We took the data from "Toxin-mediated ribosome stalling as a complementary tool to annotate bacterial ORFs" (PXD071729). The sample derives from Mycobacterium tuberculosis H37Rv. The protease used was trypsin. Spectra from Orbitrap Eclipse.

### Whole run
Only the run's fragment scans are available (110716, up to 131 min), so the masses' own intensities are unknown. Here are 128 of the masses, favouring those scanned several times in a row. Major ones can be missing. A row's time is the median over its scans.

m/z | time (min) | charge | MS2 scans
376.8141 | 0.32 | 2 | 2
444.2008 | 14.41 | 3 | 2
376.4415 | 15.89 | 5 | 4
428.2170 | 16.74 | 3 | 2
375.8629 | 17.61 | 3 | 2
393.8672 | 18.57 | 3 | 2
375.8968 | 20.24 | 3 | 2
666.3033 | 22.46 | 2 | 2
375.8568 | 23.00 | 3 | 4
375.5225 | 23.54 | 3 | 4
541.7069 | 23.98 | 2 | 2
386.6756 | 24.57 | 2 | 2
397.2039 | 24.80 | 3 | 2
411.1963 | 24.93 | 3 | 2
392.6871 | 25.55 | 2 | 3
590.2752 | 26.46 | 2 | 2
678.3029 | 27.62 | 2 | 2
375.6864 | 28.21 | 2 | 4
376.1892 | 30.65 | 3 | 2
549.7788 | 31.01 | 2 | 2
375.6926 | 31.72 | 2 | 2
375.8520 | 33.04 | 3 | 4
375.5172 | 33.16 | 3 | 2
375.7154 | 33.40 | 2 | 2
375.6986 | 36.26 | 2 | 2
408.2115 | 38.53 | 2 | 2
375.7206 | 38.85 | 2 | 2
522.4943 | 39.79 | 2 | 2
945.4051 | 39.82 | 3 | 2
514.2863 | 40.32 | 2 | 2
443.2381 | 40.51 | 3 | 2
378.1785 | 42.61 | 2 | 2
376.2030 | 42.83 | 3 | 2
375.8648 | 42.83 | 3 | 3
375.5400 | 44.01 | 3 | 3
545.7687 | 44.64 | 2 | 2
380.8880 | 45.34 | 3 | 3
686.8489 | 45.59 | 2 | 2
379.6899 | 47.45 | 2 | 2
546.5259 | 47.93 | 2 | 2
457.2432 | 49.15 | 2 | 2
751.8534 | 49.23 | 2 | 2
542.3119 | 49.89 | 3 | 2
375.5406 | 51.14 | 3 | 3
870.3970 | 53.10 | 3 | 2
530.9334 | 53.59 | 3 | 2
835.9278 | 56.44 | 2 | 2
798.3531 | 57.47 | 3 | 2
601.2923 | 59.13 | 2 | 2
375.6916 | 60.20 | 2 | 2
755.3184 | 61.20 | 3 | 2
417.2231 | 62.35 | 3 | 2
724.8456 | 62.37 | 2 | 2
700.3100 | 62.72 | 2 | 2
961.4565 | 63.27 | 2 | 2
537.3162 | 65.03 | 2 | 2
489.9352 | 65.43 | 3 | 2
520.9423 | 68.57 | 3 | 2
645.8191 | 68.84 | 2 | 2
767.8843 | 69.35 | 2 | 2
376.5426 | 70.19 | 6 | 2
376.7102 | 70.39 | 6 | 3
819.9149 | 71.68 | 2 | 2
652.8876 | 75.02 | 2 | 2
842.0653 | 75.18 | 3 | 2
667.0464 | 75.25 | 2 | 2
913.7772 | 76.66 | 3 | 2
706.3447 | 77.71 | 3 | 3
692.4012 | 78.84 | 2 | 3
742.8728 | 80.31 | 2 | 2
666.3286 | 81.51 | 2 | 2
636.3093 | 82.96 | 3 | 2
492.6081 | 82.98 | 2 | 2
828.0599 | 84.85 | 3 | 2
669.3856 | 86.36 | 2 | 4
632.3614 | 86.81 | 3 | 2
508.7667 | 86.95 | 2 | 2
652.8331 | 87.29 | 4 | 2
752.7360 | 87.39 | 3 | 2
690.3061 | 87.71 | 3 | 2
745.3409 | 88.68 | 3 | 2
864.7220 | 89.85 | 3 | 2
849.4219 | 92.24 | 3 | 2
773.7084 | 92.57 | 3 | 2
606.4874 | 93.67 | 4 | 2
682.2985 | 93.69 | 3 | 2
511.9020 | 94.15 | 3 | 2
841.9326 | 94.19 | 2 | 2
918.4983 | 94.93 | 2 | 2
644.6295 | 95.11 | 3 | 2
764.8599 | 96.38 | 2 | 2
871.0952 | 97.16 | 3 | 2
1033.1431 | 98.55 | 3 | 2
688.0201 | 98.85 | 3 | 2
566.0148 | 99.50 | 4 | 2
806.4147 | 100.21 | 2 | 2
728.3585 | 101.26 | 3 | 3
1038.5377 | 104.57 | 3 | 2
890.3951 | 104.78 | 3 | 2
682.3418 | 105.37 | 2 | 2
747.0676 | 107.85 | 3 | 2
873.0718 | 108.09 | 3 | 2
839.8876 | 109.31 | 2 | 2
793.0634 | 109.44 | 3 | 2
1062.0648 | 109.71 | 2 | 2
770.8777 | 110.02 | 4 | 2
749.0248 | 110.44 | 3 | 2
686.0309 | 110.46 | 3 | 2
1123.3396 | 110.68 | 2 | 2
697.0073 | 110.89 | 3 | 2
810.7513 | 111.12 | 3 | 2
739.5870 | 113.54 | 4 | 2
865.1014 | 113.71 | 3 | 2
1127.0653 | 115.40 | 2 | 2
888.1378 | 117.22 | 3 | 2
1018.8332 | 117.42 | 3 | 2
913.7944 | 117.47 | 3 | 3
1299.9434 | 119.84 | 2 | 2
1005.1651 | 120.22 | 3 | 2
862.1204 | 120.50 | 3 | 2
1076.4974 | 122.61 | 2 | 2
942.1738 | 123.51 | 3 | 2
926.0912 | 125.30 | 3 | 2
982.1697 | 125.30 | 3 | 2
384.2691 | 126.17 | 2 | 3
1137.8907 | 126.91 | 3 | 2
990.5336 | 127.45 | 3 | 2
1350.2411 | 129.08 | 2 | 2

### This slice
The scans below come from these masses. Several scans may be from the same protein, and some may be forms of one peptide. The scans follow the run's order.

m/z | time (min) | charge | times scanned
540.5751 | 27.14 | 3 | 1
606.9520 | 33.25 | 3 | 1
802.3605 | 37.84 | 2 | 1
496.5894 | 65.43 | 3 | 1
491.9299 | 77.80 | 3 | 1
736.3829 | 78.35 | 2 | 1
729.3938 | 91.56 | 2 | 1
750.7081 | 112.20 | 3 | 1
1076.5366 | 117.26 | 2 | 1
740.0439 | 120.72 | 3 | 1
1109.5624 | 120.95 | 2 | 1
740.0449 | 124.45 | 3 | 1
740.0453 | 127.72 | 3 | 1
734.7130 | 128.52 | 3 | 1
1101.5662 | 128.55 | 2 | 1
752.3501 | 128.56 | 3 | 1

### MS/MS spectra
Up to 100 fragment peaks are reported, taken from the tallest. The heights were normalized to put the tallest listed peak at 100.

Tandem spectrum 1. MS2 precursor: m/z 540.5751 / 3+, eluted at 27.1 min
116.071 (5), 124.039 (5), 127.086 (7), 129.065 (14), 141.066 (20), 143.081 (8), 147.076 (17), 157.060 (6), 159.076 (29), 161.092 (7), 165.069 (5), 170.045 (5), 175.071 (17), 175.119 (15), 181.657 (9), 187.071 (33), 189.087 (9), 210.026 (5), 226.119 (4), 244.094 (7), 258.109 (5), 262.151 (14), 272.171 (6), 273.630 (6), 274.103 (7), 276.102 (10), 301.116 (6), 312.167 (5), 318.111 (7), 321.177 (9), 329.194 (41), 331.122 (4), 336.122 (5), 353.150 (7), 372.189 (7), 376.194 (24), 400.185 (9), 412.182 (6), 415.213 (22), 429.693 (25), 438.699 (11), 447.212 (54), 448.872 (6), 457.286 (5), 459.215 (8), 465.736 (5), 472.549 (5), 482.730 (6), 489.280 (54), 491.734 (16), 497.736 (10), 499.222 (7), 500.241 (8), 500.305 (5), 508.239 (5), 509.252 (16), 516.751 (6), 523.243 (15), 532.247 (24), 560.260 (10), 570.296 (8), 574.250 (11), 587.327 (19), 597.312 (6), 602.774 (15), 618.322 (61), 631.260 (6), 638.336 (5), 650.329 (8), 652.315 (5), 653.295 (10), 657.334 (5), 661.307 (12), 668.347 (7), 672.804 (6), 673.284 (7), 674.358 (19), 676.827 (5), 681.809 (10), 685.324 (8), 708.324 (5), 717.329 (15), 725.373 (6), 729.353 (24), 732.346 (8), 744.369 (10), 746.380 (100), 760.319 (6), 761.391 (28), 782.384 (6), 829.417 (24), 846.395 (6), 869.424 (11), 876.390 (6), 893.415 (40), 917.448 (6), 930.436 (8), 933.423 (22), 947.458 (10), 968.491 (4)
Possible identities:
1. GEAGTGDVSNATTHM[Oxidation]R, 99%
Source protein: Pyridoxal 5'-phosphate synthase subunit PdxS (pdxS, P9WII9)
Fragment assignments: 159.076 (a2), 175.119 (y1), 187.071 (b2), 258.109 (b3), 459.215 (y3), 508.239 (y9-NH3^2), 516.751 (y9^2), 560.260 (y4), 597.312 (y5-CH4SO), 602.774 (y11^2), 653.295 (y12^2), 661.307 (y5), 668.347 (y6-CH4SO), 672.804 (y13-H2O^2), 673.284 (y13-NH3^2), 681.809 (y13^2), 685.324 (y14-CH4SO^2), 708.324 (y14-H2O^2), 717.329 (y14^2), 732.346 (y6), 846.395 (y7), 869.424 (y8-CH4SO), 933.423 (y8), 968.491 (y9-CH4SO)
Probable second peptide in the scan: STM[Oxidation]QELNSR (2+), giving 189.087 (b2), 262.151 (y2), 336.122 (b3), 376.194 (y3), 489.280 (y4), 618.322 (y5), 746.380 (y6), 893.415 (y7)

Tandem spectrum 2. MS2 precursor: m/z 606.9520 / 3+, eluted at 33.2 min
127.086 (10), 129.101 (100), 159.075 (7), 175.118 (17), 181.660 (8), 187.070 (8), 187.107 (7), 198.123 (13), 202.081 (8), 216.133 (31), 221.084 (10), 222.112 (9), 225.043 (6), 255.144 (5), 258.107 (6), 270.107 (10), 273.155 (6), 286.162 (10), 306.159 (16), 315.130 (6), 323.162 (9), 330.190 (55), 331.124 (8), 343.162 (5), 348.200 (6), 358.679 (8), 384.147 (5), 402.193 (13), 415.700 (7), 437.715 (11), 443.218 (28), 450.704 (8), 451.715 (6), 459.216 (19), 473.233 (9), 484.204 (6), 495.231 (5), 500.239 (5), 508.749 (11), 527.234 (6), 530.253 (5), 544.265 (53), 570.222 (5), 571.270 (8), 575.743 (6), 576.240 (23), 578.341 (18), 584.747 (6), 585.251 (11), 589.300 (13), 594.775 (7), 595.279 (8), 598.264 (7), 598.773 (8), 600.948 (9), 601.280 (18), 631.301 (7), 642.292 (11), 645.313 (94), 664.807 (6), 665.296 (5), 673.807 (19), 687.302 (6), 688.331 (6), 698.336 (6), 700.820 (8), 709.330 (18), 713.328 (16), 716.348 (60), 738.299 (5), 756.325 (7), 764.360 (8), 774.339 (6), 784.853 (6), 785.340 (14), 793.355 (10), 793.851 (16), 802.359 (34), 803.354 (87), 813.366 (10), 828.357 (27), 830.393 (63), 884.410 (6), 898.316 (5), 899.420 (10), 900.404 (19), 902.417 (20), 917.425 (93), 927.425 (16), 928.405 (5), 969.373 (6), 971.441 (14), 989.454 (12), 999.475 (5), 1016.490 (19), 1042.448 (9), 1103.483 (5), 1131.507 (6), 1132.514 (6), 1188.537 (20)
Possible identities:
1. SKGEAGTGDVSNATTHMR, 99%
Source protein: Pyridoxal 5'-phosphate synthase subunit PdxS (pdxS, P9WII9)
Fragment assignments: 159.075 (int(GT)), 175.118 (y1), 187.070 (int(GE)), 187.107 (int(VS)), 198.123 (b2-H2O), 202.081 (int(SN)), 216.133 (b2), 222.112 (y3^2), 255.144 (b3-H2O), 258.107 (int(GEA)), 273.155 (b3), 306.159 (y2), 315.130 (int(GEAG)), 323.162 (y5^2), 331.124 (int(GTGD)), 358.679 (y6^2), 402.193 (b4), 415.700 (y7^2), 443.218 (y3), 450.704 (y8-NH3^2), 451.715 (b10^2), 459.216 (y8^2), 473.233 (b5), 495.231 (b11^2), 500.239 (y9-NH3^2), 508.749 (y9^2), 527.234 (y4-NH3), 530.253 (b6), 544.265 (y4), 594.775 (y11^2), 595.279 (y11^2 13C), 600.948 (parent-H2O^3), 601.280 (parent-NH3^3), 631.301 (b7), 645.313 (y5), 664.807 (y13-H2O^2), 665.296 (y13-NH3^2), 673.807 (y13^2), 688.331 (b8), 698.336 (y6-H2O), 700.820 (y14-NH3^2), 709.330 (y14^2), 716.348 (y6), 785.340 (b9-H2O), 793.355 (y16-H2O^2), 793.851 (y16-NH3^2), 802.359 (y16^2), 803.354 (b9), 813.366 (y7-NH3), 830.393 (y7), 884.410 (b10-H2O), 899.420 (y8-H2O), 900.404 (y8-NH3), 902.417 (b10), 917.425 (y8), 971.441 (b11-H2O), 989.454 (b11), 999.475 (y9-NH3), 1016.490 (y9), 1103.483 (b12), 1131.507 (y10), 1132.514 (y10 13C), 1188.537 (y11)

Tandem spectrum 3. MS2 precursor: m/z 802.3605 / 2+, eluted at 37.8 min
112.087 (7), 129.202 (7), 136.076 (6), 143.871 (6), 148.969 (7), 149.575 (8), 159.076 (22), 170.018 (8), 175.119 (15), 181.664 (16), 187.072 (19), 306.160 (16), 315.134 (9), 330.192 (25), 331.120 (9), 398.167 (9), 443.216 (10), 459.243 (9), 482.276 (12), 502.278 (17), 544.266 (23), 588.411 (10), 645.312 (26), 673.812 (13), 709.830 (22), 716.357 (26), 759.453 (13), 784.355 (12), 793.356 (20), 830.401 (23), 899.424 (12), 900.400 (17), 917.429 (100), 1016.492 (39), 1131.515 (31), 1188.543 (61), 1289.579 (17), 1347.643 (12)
Against scan 1, this peptide measures about 16.00 Da lighter. Shared peaks include that scan's b2 and y1. Shifted by that mass: scan 1's y3 to 443.216, y4 to 544.266, y5 to 645.312, y6 to 716.357, y7 to 830.401.
Possible identities:
1. GEAGTGDVSNATTHMR, 99%
Source protein: Pyridoxal 5'-phosphate synthase subunit PdxS (pdxS, P9WII9)
Fragment assignments: 112.087 (imm R-NH3), 159.076 (a2), 175.119 (y1), 187.072 (b2), 306.160 (y2), 315.134 (b4), 398.167 (b5-H2O), 443.216 (y3), 544.266 (y4), 645.312 (y5), 673.812 (y13^2), 716.357 (y6), 793.356 (parent-H2O^2), 830.401 (y7), 899.424 (y8-H2O), 900.400 (y8-NH3), 917.429 (y8), 1016.492 (y9), 1131.515 (y10), 1188.543 (y11), 1289.579 (y12)

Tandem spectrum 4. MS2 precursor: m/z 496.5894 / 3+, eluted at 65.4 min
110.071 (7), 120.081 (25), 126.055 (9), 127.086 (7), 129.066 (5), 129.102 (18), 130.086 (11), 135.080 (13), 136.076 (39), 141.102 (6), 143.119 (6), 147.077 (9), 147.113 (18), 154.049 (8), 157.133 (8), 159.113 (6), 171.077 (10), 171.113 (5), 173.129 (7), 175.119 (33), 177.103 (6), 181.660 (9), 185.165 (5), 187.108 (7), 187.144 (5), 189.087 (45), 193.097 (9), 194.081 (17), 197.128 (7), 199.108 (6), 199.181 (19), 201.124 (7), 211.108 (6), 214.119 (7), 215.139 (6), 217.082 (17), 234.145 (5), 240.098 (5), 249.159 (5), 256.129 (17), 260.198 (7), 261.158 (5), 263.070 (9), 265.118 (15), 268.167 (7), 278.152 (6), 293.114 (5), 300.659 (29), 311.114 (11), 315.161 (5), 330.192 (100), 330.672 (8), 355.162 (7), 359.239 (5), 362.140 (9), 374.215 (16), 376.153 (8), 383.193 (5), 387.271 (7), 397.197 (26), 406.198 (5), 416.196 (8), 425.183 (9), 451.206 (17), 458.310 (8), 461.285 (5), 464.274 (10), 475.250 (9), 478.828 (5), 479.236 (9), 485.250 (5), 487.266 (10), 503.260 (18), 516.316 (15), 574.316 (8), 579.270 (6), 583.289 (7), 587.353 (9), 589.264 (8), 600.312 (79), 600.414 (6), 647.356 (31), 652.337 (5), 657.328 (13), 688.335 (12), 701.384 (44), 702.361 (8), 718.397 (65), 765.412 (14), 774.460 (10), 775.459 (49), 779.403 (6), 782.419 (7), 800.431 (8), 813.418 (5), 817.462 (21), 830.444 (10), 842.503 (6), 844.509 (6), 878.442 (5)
Possible identities:
1. GGVIM[Oxidation]DVVTPEQAR, 99%
Source protein: Pyridoxal 5'-phosphate synthase subunit PdxS (pdxS, P9WII9)
Fragment assignments: 175.119 (y1), 214.119 (b3), 300.659 (y5^2), 374.215 (y3), 485.250 (y4-H2O), 503.260 (y4), 583.289 (y5-NH3), 589.264 (b6), 600.312 (y5), 688.335 (b7), 782.419 (y7-H2O), 800.431 (y7)

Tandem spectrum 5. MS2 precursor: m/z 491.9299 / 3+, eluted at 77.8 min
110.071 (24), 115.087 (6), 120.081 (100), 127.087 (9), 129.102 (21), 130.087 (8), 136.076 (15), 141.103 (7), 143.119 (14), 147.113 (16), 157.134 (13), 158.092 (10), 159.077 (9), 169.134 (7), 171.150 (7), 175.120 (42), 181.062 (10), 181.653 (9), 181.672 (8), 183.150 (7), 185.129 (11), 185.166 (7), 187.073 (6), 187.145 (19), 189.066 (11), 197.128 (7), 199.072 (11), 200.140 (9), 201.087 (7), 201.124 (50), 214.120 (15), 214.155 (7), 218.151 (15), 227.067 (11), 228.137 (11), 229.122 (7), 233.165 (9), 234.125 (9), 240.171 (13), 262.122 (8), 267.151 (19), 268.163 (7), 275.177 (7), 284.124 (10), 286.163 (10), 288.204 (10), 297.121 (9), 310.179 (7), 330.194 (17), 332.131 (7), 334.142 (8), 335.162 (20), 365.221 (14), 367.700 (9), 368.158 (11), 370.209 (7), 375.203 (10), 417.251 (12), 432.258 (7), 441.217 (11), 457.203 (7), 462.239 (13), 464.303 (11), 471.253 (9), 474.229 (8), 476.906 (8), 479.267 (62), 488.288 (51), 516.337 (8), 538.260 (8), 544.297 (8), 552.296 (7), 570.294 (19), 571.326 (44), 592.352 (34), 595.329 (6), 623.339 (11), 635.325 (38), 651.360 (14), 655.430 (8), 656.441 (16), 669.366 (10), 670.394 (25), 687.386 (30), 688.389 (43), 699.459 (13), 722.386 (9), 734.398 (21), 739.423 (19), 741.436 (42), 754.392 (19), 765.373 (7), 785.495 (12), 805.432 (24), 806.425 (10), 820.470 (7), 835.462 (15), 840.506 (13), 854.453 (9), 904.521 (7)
Possible identities:
1. IAEGAGAVAVM[Oxidation]ALER, 99%
Source protein: Pyridoxal 5'-phosphate synthase subunit PdxS (pdxS, P9WII9)
Fragment assignments: 157.134 (a2), 158.092 (y1-NH3), 175.120 (y1), 185.129 (b2), 228.137 (int(GAV)), 367.700 (y6^2), 417.251 (y3), 471.253 (y4-NH3), 479.267 (y9-H2O^2), 488.288 (y4), 552.296 (y11^2), 570.294 (b7), 571.326 (y5-CH4SO), 635.325 (y5), 651.360 (b8-H2O), 669.366 (b8), 670.394 (y6-CH4SO), 722.386 (b9-H2O), 734.398 (y6), 741.436 (y7-CH4SO), 805.432 (y7), 840.506 (y8-CH4SO)

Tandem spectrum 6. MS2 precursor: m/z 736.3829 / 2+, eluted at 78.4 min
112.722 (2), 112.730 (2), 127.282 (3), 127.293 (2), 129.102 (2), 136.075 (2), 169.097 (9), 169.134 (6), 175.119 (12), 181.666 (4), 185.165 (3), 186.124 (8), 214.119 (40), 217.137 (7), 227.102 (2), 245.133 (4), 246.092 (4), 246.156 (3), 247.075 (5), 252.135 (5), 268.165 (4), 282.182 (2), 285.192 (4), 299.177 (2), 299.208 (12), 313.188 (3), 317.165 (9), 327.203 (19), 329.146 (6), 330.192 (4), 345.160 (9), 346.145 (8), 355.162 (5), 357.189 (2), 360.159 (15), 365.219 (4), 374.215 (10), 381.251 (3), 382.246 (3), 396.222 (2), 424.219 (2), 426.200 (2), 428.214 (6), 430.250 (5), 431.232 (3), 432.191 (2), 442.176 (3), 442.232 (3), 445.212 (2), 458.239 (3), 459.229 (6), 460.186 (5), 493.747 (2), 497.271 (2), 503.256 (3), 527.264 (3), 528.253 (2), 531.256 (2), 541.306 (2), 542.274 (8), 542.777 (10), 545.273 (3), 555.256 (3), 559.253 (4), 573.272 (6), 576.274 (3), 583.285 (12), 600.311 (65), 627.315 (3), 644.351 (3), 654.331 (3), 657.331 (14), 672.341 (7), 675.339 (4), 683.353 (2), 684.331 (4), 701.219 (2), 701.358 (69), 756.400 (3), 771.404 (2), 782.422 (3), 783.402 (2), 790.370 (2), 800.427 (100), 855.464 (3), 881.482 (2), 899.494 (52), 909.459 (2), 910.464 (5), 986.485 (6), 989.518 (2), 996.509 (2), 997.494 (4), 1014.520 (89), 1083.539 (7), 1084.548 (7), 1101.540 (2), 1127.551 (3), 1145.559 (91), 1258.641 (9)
Relative to scan 4, this peptide measures about 16.00 Da lighter. Shared peaks include that scan's b3, y1, y3, y4, y5 and y7. Moved by the same mass: that scan's b6 to 573.272, b7 to 672.341.
Possible identities:
1. GGVIMDVVTPEQAR, 99%
Source protein: Pyridoxal 5'-phosphate synthase subunit PdxS (pdxS, P9WII9)
Fragment assignments: 175.119 (y1), 186.124 (a3), 214.119 (b3), 217.137 (int(IM-CO)), 227.102 (int(PE)), 245.133 (int(IM)), 246.156 (y2), 247.075 (int(MD)), 299.208 (a4), 327.203 (b4), 329.146 (int(EQA)), 346.145 (int(MDV)), 355.162 (int(PEQ)), 357.189 (y3-NH3), 360.159 (int(IMD)), 374.215 (y3), 426.200 (int(PEQA)), 430.250 (a5), 445.212 (int(MDVV)), 458.239 (b5), 459.229 (int(VIMD)), 503.256 (y4), 545.273 (a6), 555.256 (b6-H2O), 573.272 (b6), 583.285 (y5-NH3), 600.311 (y5), 654.331 (b7-H2O), 672.341 (b7), 683.353 (y6-H2O), 684.331 (y6-NH3), 701.358 (y6), 771.404 (b8), 782.422 (y7-H2O), 783.402 (y7-NH3), 800.427 (y7), 881.482 (y8-H2O), 899.494 (y8), 996.509 (y9-H2O), 997.494 (y9-NH3), 1014.520 (y9), 1127.551 (y10-H2O), 1145.559 (y10), 1258.641 (y11)
Probable second peptide in the scan: LPEVGVAGEGAAAPPVDVSEANR (3+), giving 576.274 (y5), 675.339 (y6), 790.370 (y7), 986.485 (y9), 1083.539 (y10)

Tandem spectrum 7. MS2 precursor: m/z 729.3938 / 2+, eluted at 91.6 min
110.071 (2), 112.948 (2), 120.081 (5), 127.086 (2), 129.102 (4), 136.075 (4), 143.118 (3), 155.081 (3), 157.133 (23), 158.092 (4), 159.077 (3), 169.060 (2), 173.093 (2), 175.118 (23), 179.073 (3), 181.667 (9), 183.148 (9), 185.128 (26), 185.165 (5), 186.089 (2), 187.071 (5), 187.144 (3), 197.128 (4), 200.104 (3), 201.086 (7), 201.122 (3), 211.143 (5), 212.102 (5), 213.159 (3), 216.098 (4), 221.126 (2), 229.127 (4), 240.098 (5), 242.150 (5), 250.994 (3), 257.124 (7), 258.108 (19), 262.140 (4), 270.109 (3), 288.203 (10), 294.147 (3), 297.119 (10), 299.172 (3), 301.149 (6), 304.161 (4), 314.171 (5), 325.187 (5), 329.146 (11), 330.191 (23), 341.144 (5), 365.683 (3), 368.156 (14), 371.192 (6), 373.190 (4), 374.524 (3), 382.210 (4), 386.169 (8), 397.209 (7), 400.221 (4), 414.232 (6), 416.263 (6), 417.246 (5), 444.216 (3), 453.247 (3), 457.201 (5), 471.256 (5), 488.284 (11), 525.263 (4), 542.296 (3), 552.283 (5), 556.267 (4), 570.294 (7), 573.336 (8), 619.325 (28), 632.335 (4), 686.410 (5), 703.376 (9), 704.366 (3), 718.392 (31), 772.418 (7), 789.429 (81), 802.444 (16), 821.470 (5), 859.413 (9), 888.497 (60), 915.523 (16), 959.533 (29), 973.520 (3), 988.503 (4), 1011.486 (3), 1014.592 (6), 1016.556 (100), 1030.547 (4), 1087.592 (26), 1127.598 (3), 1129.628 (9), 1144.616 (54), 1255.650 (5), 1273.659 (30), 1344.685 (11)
Against scan 5, this peptide measures about 15.99 Da lighter. Recurring here: that scan's b2, b7, y1, y3 and y4. Shifted by that mass: scan 5's y5 to 619.325, y6 to 718.392, y7 to 789.429.
Possible identities:
1. IAEGAGAVAVMALER, 99%
Source protein: Pyridoxal 5'-phosphate synthase subunit PdxS (pdxS, P9WII9)
Fragment assignments: 157.133 (a2), 158.092 (y1-NH3), 159.077 (int(EG-CO)), 169.060 (int(EG-H2O)), 173.093 (int(AE-CO)), 175.118 (y1), 185.128 (b2), 186.089 (int(GAG)), 187.071 (int(EG)), 200.104 (int(AGA)), 201.086 (int(AE)), 240.098 (int(AEG-H2O)), 242.150 (int(AVA)), 257.124 (int(GAGA)), 258.108 (int(AEG)), 299.172 (int(AGAV)), 304.161 (y2), 314.171 (b3), 329.146 (int(AEGA)), 371.192 (b4), 373.190 (int(AVMA)), 400.221 (y3-NH3), 417.246 (y3), 471.256 (y4-NH3), 488.284 (y4), 542.296 (a7), 552.283 (b7-H2O), 570.294 (b7), 619.325 (y5), 718.392 (y6), 789.429 (y7), 888.497 (y8), 959.533 (y9), 1016.556 (y10), 1087.592 (y11), 1127.598 (y12-NH3), 1144.616 (y12), 1255.650 (y13-H2O), 1273.659 (y13), 1344.685 (y14)

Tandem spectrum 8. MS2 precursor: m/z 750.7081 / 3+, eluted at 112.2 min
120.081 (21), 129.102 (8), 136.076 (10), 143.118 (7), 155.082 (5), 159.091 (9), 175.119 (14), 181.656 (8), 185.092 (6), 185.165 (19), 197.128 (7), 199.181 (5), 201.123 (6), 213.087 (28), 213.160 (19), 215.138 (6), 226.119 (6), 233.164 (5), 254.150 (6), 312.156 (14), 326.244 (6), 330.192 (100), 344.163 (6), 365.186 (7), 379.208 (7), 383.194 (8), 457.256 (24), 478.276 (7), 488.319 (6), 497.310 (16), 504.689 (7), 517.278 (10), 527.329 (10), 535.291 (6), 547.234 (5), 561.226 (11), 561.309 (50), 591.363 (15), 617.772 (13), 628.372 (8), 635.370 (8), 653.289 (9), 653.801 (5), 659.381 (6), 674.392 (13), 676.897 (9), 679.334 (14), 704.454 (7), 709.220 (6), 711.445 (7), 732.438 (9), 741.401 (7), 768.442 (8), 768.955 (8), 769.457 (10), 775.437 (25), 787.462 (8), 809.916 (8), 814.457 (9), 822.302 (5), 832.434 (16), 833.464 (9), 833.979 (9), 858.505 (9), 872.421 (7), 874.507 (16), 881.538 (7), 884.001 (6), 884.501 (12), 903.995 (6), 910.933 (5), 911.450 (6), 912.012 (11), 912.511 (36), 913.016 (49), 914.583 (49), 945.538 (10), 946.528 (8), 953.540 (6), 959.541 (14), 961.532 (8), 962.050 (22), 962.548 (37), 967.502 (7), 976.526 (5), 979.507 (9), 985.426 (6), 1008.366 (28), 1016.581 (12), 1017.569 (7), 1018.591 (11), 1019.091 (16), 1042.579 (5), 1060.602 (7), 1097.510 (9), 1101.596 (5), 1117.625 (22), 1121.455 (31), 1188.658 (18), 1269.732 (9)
Possible identities:
1. MSDPDM[Dioxidation]IEGIIAAVTIPVM[Oxidation]AK, 70%
2. M[Dioxidation]SDPDMIEGIIAAVTIPVM[Oxidation]AK, 15%
3. anything else, 15%
Source protein: Pyridoxal 5'-phosphate synthase subunit PdxS (pdxS, P9WII9)
Fragment assignments for the first candidate: 129.102 (y1-H2O), 201.123 (y2-NH3), 365.186 (y3), 497.310 (y5-CH4SO), 561.309 (y5), 674.392 (y6), 709.220 (b6), 711.445 (y7-CH4SO), 775.437 (y7), 822.302 (b7), 874.507 (y8), 945.538 (y9), 1008.366 (b9), 1016.581 (y10), 1121.455 (b10)

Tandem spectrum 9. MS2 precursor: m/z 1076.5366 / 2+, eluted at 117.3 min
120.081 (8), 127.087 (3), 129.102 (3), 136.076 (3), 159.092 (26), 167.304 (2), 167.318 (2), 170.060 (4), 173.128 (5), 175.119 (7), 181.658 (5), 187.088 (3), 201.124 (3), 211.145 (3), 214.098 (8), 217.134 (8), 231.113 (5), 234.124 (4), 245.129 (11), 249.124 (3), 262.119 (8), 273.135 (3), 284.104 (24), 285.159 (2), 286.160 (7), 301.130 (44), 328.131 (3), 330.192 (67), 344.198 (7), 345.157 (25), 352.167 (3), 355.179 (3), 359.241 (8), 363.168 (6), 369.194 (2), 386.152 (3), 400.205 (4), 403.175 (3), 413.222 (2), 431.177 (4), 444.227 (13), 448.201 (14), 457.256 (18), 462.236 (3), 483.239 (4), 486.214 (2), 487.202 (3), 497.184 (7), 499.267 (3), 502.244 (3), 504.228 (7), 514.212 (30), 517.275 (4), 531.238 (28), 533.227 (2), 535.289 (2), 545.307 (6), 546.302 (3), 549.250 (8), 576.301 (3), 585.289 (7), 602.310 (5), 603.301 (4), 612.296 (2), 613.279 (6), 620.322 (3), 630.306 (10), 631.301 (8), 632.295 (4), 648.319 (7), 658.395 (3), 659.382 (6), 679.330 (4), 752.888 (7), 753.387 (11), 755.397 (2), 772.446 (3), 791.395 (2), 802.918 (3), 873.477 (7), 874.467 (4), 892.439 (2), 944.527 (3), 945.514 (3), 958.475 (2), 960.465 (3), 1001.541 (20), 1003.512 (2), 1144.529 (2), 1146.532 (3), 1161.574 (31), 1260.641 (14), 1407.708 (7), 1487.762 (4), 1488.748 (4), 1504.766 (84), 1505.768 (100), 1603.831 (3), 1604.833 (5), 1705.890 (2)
Possible identities:
1. WNFTVPFVC[Carbamidomethyl]GATNLGEALR, 99%
Source protein: Pyridoxal 5'-phosphate synthase subunit PdxS (pdxS, P9WII9)
Fragment assignments: 120.081 (imm F), 159.092 (imm W), 173.128 (int(TV-CO)), 175.119 (y1), 201.124 (int(TV)), 217.134 (int(PF-CO)), 231.113 (int(FT-H2O)), 234.124 (int(NF-CO)), 245.129 (int(PF)), 249.124 (int(FT)), 262.119 (int(NF)), 273.135 (a2), 284.104 (b2-NH3), 285.159 (int(NLG)), 301.130 (b2), 344.198 (int(VPF)), 345.157 (int(NFT-H2O)), 359.241 (y3), 363.168 (int(NFT)), 431.177 (b3-NH3), 448.201 (b3), 462.236 (int(NFTV)), 504.228 (int(PFVC[Carbamidomethyl])), 531.238 (b4-H2O), 545.307 (y5), 549.250 (b4), 620.322 (a5), 630.306 (b5-H2O), 648.319 (b5), 658.395 (y6), 752.888 (y14^2), 753.387 (y14^2 13C), 772.446 (y7), 873.477 (y8), 892.439 (b7), 944.527 (y9), 1001.541 (y10), 1161.574 (y11), 1260.641 (y12), 1407.708 (y13), 1504.766 (y14), 1505.768 (y14 13C), 1603.831 (y15), 1604.833 (y15 13C)

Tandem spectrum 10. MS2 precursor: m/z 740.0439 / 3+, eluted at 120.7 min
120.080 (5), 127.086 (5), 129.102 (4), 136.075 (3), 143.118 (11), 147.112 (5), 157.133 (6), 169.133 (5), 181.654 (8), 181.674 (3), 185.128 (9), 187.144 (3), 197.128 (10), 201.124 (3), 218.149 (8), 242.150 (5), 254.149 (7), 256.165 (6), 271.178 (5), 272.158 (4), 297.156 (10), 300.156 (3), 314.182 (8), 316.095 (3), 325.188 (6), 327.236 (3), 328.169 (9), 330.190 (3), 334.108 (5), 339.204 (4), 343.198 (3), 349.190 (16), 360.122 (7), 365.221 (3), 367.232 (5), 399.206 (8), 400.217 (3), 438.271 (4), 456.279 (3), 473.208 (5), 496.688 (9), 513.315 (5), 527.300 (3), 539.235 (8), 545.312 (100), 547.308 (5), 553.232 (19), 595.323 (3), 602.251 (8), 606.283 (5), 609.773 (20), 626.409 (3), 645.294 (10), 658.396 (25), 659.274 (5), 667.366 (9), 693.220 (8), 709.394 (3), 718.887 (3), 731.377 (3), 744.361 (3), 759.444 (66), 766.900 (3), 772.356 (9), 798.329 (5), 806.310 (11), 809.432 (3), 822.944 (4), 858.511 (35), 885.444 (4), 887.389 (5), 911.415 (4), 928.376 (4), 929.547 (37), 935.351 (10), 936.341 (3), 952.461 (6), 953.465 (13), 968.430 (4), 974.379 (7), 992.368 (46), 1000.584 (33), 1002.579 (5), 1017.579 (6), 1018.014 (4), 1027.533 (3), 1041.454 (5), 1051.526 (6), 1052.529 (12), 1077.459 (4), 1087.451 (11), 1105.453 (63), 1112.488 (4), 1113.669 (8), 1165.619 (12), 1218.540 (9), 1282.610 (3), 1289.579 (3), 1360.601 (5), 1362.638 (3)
Possible identities:
1. MSDPDM[Oxidation]IEGIIAAVTIPVMAK, 98%
Source protein: Pyridoxal 5'-phosphate synthase subunit PdxS (pdxS, P9WII9)
Fragment assignments: 129.102 (y1-H2O), 147.112 (y1), 157.133 (int(IA-CO)), 169.133 (int(PV-CO)), 185.128 (int(IA)), 197.128 (int(PV)), 201.124 (y2-NH3), 218.149 (y2), 242.150 (int(AAV)), 254.149 (int(AVT-H2O)), 256.165 (int(IAA)), 272.158 (int(AVT)), 300.156 (int(IEG)), 316.095 (b3-H2O), 328.169 (int(PVM)), 334.108 (b3), 343.198 (int(AAVT)), 349.190 (y3), 360.122 (int(PDM[Oxidation])), 399.206 (int(PVMA)), 473.208 (int(PDM[Oxidation]I)), 545.312 (y5), 602.251 (int(PDM[Oxidation]IE)), 658.396 (y6), 659.274 (int(PDM[Oxidation]IEG)), 693.220 (b6), 759.444 (y7), 806.310 (b7), 858.511 (y8), 928.376 (b9-CH4SO), 929.547 (y9), 935.351 (b8), 992.368 (b9), 1000.584 (y10), 1041.454 (b10-CH4SO), 1077.459 (a10), 1087.451 (b10-H2O), 1105.453 (b10), 1113.669 (y11), 1218.540 (b11), 1289.579 (b12), 1360.601 (b13)

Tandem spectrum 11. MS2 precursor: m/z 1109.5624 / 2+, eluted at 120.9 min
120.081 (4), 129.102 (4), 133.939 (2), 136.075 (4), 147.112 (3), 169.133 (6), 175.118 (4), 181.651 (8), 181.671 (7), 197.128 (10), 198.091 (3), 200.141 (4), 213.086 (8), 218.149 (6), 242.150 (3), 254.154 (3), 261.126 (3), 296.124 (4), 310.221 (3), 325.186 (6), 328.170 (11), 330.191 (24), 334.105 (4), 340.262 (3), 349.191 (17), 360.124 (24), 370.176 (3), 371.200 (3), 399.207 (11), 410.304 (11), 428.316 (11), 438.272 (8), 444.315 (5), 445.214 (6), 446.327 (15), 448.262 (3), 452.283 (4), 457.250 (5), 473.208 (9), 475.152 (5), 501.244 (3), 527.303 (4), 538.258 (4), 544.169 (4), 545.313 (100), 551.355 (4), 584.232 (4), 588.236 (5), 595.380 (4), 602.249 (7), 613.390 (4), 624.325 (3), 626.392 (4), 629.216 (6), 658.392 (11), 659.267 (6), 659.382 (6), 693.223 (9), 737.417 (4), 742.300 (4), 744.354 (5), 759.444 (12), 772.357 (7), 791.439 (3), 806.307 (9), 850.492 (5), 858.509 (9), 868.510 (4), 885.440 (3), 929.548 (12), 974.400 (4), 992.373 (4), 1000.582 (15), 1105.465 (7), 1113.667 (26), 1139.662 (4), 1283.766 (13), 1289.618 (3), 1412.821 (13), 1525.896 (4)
The same neutral mass as scan 10, at another charge and at about the same time. Recurring here: that scan's y3, y5, y6, y7, y8, y9, y10 and y11.
Possible identities:
1. MSDPDM[Oxidation]IEGIIAAVTIPVMAK, 85%
2. M[Oxidation]SDPDMIEGIIAAVTIPVMAK, 15%
Source protein: Pyridoxal 5'-phosphate synthase subunit PdxS (pdxS, P9WII9)
Fragment assignments for the first candidate: 129.102 (y1-H2O), 147.112 (y1), 169.133 (int(PV-CO)), 197.128 (int(PV)), 200.141 (y2-H2O), 213.086 (int(DP)), 218.149 (y2), 242.150 (int(AAV)), 261.126 (int(M[Oxidation]I)), 328.170 (int(PVM)), 334.105 (b3), 349.191 (y3), 360.124 (int(PDM[Oxidation])), 399.207 (int(PVMA)), 448.262 (y4), 473.208 (int(PDM[Oxidation]I)), 475.152 (int(DPDM[Oxidation])), 545.313 (y5), 602.249 (int(PDM[Oxidation]IE)), 658.392 (y6), 659.267 (int(PDM[Oxidation]IEG)), 693.223 (b6), 759.444 (y7), 806.307 (b7), 858.509 (y8), 929.548 (y9), 992.373 (b9), 1000.582 (y10), 1105.465 (b10), 1113.667 (y11), 1283.766 (y13), 1412.821 (y14), 1525.896 (y15)

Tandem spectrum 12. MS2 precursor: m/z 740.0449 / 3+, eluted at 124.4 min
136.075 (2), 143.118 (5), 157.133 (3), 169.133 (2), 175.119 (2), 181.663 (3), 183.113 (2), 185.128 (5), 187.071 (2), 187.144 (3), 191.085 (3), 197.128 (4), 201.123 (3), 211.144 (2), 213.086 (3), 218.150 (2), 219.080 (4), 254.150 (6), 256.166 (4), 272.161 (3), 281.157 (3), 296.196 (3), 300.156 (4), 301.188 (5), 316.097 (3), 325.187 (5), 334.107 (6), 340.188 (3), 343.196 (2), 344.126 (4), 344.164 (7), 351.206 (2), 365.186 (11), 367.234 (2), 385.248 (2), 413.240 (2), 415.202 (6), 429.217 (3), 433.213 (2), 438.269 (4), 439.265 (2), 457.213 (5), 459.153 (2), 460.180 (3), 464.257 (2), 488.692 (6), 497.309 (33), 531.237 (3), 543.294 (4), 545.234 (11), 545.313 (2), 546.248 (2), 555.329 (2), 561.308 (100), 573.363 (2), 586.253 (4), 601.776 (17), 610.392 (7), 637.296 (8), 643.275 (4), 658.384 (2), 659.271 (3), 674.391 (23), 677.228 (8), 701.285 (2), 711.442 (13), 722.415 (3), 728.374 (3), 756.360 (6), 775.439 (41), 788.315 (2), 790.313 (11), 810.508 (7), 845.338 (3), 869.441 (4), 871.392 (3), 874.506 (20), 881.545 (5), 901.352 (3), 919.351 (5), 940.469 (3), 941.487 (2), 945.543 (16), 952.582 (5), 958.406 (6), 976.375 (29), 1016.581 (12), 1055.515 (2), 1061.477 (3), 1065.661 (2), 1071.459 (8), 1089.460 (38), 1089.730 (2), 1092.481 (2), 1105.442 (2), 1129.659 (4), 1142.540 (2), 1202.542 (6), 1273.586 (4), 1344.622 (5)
Possible identities:
1. MSDPDMIEGIIAAVTIPVM[Oxidation]AK, 99%
Source protein: Pyridoxal 5'-phosphate synthase subunit PdxS (pdxS, P9WII9)
Fragment assignments: 157.133 (int(IA-CO)), 169.133 (int(PV-CO)), 185.128 (int(IA)), 187.071 (int(EG)), 191.085 (a2), 197.128 (int(PV)), 201.123 (y2-NH3), 211.144 (int(IP)), 213.086 (int(DP)), 218.150 (y2), 219.080 (b2), 254.150 (int(AVT-H2O)), 256.166 (int(IAA)), 272.161 (int(AVT)), 281.157 (y5^2), 300.156 (int(IEG)), 301.188 (y3-CH4SO), 316.097 (b3-H2O), 334.107 (b3), 343.196 (int(AAVT)), 344.126 (int(PDM)), 344.164 (int(PVM[Oxidation])), 365.186 (y3), 385.248 (int(AVTI)), 413.240 (int(IEGI)), 415.202 (int(PVM[Oxidation]A)), 457.213 (int(PDMI)), 459.153 (int(DPDM)), 464.257 (y4), 497.309 (y5-CH4SO), 561.308 (y5), 586.253 (int(PDMIE)), 610.392 (y6-CH4SO), 643.275 (int(PDMIEG)), 674.391 (y6), 677.228 (b6), 711.442 (y7-CH4SO), 775.439 (y7), 790.313 (b7), 810.508 (y8-CH4SO), 874.506 (y8), 881.545 (y9-CH4SO), 901.352 (b8-H2O), 919.351 (b8), 945.543 (y9), 952.582 (y10-CH4SO), 976.375 (b9), 1016.581 (y10), 1065.661 (y11-CH4SO), 1071.459 (b10-H2O), 1089.460 (b10), 1129.659 (y11), 1202.542 (b11), 1273.586 (b12), 1344.622 (b13)

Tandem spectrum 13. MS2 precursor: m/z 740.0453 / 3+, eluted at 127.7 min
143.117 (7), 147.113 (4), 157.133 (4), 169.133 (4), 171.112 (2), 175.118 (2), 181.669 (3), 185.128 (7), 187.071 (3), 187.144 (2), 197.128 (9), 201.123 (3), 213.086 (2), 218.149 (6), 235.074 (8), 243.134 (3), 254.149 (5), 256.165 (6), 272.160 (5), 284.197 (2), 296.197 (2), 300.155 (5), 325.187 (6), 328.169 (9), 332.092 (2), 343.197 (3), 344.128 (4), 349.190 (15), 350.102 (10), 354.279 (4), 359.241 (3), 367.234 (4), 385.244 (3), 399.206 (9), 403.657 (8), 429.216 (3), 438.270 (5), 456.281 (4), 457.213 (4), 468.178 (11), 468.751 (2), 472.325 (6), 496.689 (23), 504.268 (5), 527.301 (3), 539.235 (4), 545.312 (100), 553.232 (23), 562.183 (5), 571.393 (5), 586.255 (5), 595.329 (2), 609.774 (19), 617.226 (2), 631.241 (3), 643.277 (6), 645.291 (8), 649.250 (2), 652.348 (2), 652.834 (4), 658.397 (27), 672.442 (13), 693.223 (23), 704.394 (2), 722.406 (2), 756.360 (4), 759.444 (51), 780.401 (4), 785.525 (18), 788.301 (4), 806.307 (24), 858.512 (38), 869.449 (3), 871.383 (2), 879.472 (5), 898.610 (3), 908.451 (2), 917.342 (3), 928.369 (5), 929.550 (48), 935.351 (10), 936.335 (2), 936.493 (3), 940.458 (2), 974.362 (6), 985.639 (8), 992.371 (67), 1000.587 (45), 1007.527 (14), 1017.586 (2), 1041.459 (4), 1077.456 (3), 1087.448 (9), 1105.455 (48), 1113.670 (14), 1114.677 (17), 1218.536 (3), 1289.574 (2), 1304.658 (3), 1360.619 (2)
Same neutral mass as scan 11, in a different charge state, but 7 min later. A modification may sit on another residue here, which would move the fragments between the two sites. Recurring here: scan 11's y3, y5, y6, y7, y8, y9, y10 and y11.
Possible identities:
1. M[Oxidation]SDPDMIEGIIAAVTIPVMAK, 99%
Source protein: Pyridoxal 5'-phosphate synthase subunit PdxS (pdxS, P9WII9)
Fragment assignments: 143.117 (int(GI-CO)), 147.113 (y1), 157.133 (int(IA-CO)), 169.133 (int(PV-CO)), 171.112 (int(GI)), 185.128 (int(IA)), 187.071 (int(EG)), 197.128 (int(PV)), 201.123 (y2-NH3), 213.086 (int(DP)), 218.149 (y2), 235.074 (b2), 243.134 (int(IE)), 256.165 (int(IAA)), 284.197 (int(GII)), 300.155 (int(IEG)), 328.169 (int(PVM)), 332.092 (b3-H2O), 343.197 (int(AAVT)), 344.128 (int(PDM)), 349.190 (y3), 350.102 (b3), 385.244 (int(AVTI)), 399.206 (int(PVMA)), 457.213 (int(PDMI)), 545.312 (y5), 562.183 (b5), 586.255 (int(PDMIE)), 643.277 (int(PDMIEG)), 658.397 (y6), 693.223 (b6), 759.444 (y7), 788.301 (b7-H2O), 806.307 (b7), 858.512 (y8), 917.342 (b8-H2O), 928.369 (b9-CH4SO), 929.550 (y9), 935.351 (b8), 974.362 (b9-H2O), 992.371 (b9), 1000.587 (y10), 1041.459 (b10-CH4SO), 1077.456 (a10), 1087.448 (b10-H2O), 1105.455 (b10), 1113.670 (y11), 1218.536 (b11), 1289.574 (b12), 1360.619 (b13)
Probable second peptide in the scan: SALGHSVGAVGAVESILTVLALR (3+), giving 175.118 (y1), 272.160 (b3), 359.241 (y3), 472.325 (y4), 571.393 (y5), 672.442 (y6), 780.401 (b9), 785.525 (y7), 879.472 (b10), 898.610 (y8), 936.493 (b11), 985.639 (y9), 1007.527 (b12), 1114.677 (y10)

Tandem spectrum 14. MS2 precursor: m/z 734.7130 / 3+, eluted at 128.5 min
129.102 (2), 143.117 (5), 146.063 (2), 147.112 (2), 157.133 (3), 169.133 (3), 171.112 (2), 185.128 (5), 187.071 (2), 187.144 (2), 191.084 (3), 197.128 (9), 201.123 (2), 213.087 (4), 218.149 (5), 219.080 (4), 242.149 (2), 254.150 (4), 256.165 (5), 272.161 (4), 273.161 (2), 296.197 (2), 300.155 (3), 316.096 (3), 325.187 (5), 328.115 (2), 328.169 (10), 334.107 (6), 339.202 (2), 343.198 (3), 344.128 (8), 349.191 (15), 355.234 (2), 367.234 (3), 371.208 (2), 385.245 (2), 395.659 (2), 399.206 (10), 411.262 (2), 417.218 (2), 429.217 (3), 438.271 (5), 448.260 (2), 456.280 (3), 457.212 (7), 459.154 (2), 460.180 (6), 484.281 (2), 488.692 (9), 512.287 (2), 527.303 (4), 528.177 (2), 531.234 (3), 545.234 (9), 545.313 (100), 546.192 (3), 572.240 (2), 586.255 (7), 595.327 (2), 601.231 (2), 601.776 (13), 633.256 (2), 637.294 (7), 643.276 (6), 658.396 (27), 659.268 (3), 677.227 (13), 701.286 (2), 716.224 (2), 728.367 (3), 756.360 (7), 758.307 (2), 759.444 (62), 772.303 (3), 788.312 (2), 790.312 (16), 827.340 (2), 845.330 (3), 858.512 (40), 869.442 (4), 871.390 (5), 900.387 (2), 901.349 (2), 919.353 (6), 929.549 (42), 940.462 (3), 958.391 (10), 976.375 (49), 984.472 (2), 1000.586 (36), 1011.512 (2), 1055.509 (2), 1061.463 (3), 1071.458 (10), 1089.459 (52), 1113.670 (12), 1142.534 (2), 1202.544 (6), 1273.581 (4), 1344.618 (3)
Compared with scan 10, the neutral mass is about 15.99 Da lighter. The peaks in common include that scan's y3, y5, y6, y7, y8, y9, y10 and y11. Shifted by that mass: that scan's b6 to 677.227, b7 to 790.312, b8 to 919.353, b9 to 976.375, b10 to 1089.459.
Possible identities:
1. MSDPDMIEGIIAAVTIPVMAK, 99%
Source protein: Pyridoxal 5'-phosphate synthase subunit PdxS (pdxS, P9WII9)
Fragment assignments: 129.102 (y1-H2O), 143.117 (int(GI-CO)), 147.112 (y1), 157.133 (int(IA-CO)), 169.133 (int(PV-CO)), 171.112 (int(GI)), 185.128 (int(IA)), 187.071 (int(EG)), 191.084 (a2), 197.128 (int(PV)), 201.123 (y2-NH3), 213.087 (int(DP)), 218.149 (y2), 219.080 (b2), 242.149 (int(AAV)), 254.150 (int(AVT-H2O)), 256.165 (int(IAA)), 272.161 (int(AVT)), 273.161 (y5^2), 300.155 (int(IEG)), 316.096 (b3-H2O), 328.115 (int(DPD)), 328.169 (int(PVM)), 334.107 (b3), 343.198 (int(AAVT)), 344.128 (int(PDM)), 349.191 (y3), 355.234 (int(GIIA)), 385.245 (int(AVTI)), 399.206 (int(PVMA)), 411.262 (int(VTIP)), 448.260 (y4), 457.212 (int(PDMI)), 459.154 (int(DPDM)), 528.177 (b5-H2O), 545.313 (y5), 546.192 (b5), 586.255 (int(PDMIE)), 643.276 (int(PDMIEG)), 658.396 (y6), 677.227 (b6), 759.444 (y7), 772.303 (b7-H2O), 790.312 (b7), 858.512 (y8), 901.349 (b8-H2O), 919.353 (b8), 929.549 (y9), 976.375 (b9), 1000.586 (y10), 1061.463 (a10), 1071.458 (b10-H2O), 1089.459 (b10), 1113.670 (y11), 1202.544 (b11), 1273.581 (b12), 1344.618 (b13)

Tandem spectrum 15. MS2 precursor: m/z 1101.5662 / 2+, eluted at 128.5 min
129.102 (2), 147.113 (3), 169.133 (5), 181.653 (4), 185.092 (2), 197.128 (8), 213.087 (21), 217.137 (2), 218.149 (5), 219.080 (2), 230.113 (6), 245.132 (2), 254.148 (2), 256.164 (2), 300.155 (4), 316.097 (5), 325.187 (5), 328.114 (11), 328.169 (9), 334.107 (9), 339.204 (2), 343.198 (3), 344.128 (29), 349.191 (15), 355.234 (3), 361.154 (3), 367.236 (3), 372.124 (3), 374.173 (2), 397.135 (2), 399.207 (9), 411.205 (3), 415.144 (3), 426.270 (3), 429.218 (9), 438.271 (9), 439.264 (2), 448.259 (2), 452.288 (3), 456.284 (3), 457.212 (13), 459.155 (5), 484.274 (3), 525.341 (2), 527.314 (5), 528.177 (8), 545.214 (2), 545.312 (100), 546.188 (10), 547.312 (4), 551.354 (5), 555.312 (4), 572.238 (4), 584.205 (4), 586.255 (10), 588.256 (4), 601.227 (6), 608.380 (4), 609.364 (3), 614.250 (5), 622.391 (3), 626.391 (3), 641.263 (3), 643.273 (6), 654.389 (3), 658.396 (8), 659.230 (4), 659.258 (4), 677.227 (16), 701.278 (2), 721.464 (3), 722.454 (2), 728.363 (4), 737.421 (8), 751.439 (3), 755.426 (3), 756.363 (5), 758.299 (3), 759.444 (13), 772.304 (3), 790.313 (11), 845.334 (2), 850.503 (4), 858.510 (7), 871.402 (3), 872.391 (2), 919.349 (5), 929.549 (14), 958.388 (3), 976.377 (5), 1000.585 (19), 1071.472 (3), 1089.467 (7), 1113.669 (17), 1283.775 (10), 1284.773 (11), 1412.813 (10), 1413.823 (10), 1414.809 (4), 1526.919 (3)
Same neutral mass as scan 14, at another charge and at about the same time. The peaks in common include that scan's y4, y5, y6, y7, y8, y9, y10 and y11.
Possible identities:
1. MSDPDMIEGIIAAVTIPVMAK, 99%
Source protein: Pyridoxal 5'-phosphate synthase subunit PdxS (pdxS, P9WII9)
Fragment assignments: 129.102 (y1-H2O), 147.113 (y1), 169.133 (int(PV-CO)), 185.092 (int(DP-CO)), 197.128 (int(PV)), 213.087 (int(DP)), 217.137 (int(MI-CO)), 218.149 (y2), 219.080 (b2), 245.132 (int(MI)), 256.164 (int(IAA)), 300.155 (int(IEG)), 316.097 (b3-H2O), 328.114 (int(DPD)), 328.169 (int(PVM)), 334.107 (b3), 343.198 (int(AAVT)), 344.128 (int(PDM)), 349.191 (y3), 355.234 (int(GIIA)), 374.173 (int(MIE)), 399.207 (int(PVMA)), 415.144 (int(SDPD)), 448.259 (y4), 457.212 (int(PDMI)), 459.155 (int(DPDM)), 528.177 (b5-H2O), 545.312 (y5), 546.188 (b5), 586.255 (int(PDMIE)), 643.273 (int(PDMIEG)), 658.396 (y6), 677.227 (b6), 759.444 (y7), 772.304 (b7-H2O), 790.313 (b7), 858.510 (y8), 919.349 (b8), 929.549 (y9), 976.377 (b9), 1000.585 (y10), 1089.467 (b10), 1113.669 (y11), 1283.775 (y13), 1284.773 (y13 13C), 1412.813 (y14), 1413.823 (y14 13C)

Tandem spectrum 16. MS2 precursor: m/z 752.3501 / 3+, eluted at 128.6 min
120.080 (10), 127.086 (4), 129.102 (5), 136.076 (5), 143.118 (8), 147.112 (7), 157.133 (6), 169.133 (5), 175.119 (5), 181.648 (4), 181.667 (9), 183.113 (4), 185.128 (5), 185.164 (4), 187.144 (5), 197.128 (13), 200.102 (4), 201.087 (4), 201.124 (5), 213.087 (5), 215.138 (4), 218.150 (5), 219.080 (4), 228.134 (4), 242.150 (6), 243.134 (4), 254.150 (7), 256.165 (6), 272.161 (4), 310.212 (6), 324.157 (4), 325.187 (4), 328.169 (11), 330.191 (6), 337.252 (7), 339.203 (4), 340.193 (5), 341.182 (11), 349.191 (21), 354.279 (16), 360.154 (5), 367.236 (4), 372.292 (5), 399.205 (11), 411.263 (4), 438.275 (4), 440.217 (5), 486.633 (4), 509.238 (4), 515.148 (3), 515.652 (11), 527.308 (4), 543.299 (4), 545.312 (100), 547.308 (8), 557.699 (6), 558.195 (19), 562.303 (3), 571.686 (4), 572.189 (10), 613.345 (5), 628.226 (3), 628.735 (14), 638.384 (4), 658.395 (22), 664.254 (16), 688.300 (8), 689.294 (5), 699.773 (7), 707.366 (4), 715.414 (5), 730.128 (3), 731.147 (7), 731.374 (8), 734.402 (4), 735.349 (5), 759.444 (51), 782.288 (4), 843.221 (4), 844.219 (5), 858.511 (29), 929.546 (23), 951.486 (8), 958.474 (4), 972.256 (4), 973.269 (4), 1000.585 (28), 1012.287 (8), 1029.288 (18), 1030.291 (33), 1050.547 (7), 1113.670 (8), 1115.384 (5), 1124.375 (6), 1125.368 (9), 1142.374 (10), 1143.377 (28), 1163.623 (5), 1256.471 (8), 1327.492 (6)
Against scan 15, this peptide measures about 52.91 Da heavier. The peaks in common include that scan's y3, y5, y6, y7, y8, y9, y10 and y11. Moved by the same mass: scan 15's b7 to 843.221, b8 to 972.256, b9 to 1029.288, b10 to 1142.374.
Possible identities:
1. MSDPDMIEGIIAAVTIPVMAK plus an iron(III) ion in place of three protons (+52.911 Da), site not determined, 90%
Source protein: Pyridoxal 5'-phosphate synthase subunit PdxS (pdxS, P9WII9)
Fragment assignments: 129.102 (y1-H2O), 147.112 (y1), 201.124 (y2-NH3), 218.150 (y2), 219.080 (b2), 242.150 (int(AAV)), 254.150 (int(AVT-H2O)), 256.165 (int(IAA)), 272.161 (int(AVT)), 310.212 (int(IPV)), 328.169 (int(PVM)), 349.191 (y3), 399.205 (int(PVMA)), 411.263 (int(VTIP)), 545.312 (y5), 658.395 (y6), 759.444 (y7), 843.221 (b7), 858.511 (y8), 929.546 (y9), 972.256 (b8), 1000.585 (y10), 1029.288 (b9), 1113.670 (y11), 1142.374 (b10)

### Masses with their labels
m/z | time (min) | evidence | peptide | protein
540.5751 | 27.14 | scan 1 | GEAGTGDVSNATTHM[Oxidation]R | pdxS
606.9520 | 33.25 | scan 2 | SKGEAGTGDVSNATTHMR | pdxS
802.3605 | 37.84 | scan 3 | GEAGTGDVSNATTHMR | pdxS
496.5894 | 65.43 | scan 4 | GGVIM[Oxidation]DVVTPEQAR | pdxS
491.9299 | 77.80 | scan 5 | IAEGAGAVAVM[Oxidation]ALER | pdxS
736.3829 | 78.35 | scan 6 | GGVIMDVVTPEQAR | pdxS
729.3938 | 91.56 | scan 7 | IAEGAGAVAVMALER | pdxS
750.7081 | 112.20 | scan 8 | MSDPDM[Dioxidation]IEGIIAAVTIPVM[Oxidation]AK (site uncertain) | pdxS
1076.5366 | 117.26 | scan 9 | WNFTVPFVC[Carbamidomethyl]GATNLGEALR | pdxS
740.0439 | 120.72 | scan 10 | MSDPDM[Oxidation]IEGIIAAVTIPVMAK | pdxS
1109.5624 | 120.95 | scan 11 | MSDPDM[Oxidation]IEGIIAAVTIPVMAK (site uncertain) | pdxS
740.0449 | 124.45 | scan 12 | MSDPDMIEGIIAAVTIPVM[Oxidation]AK | pdxS
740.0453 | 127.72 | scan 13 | M[Oxidation]SDPDMIEGIIAAVTIPVMAK | pdxS
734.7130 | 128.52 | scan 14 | MSDPDMIEGIIAAVTIPVMAK | pdxS
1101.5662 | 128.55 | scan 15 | MSDPDMIEGIIAAVTIPVMAK | pdxS
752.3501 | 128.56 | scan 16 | MSDPDMIEGIIAAVTIPVMAK with an iron(III) ion in place of three protons (+52.911 Da) (unlocalised) | pdxS

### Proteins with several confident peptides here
- Scans 1, 2, 3, 4, 5, 6, 7, 8, 9, 10, 11, 12, 13, 14, 15 and 16: 6 peptides of Pyridoxal 5'-phosphate synthase subunit PdxS (pdxS, P9WII9). These scans cover residues 24-52, 66-86, 124-142 and 153-170 of its 299 residues.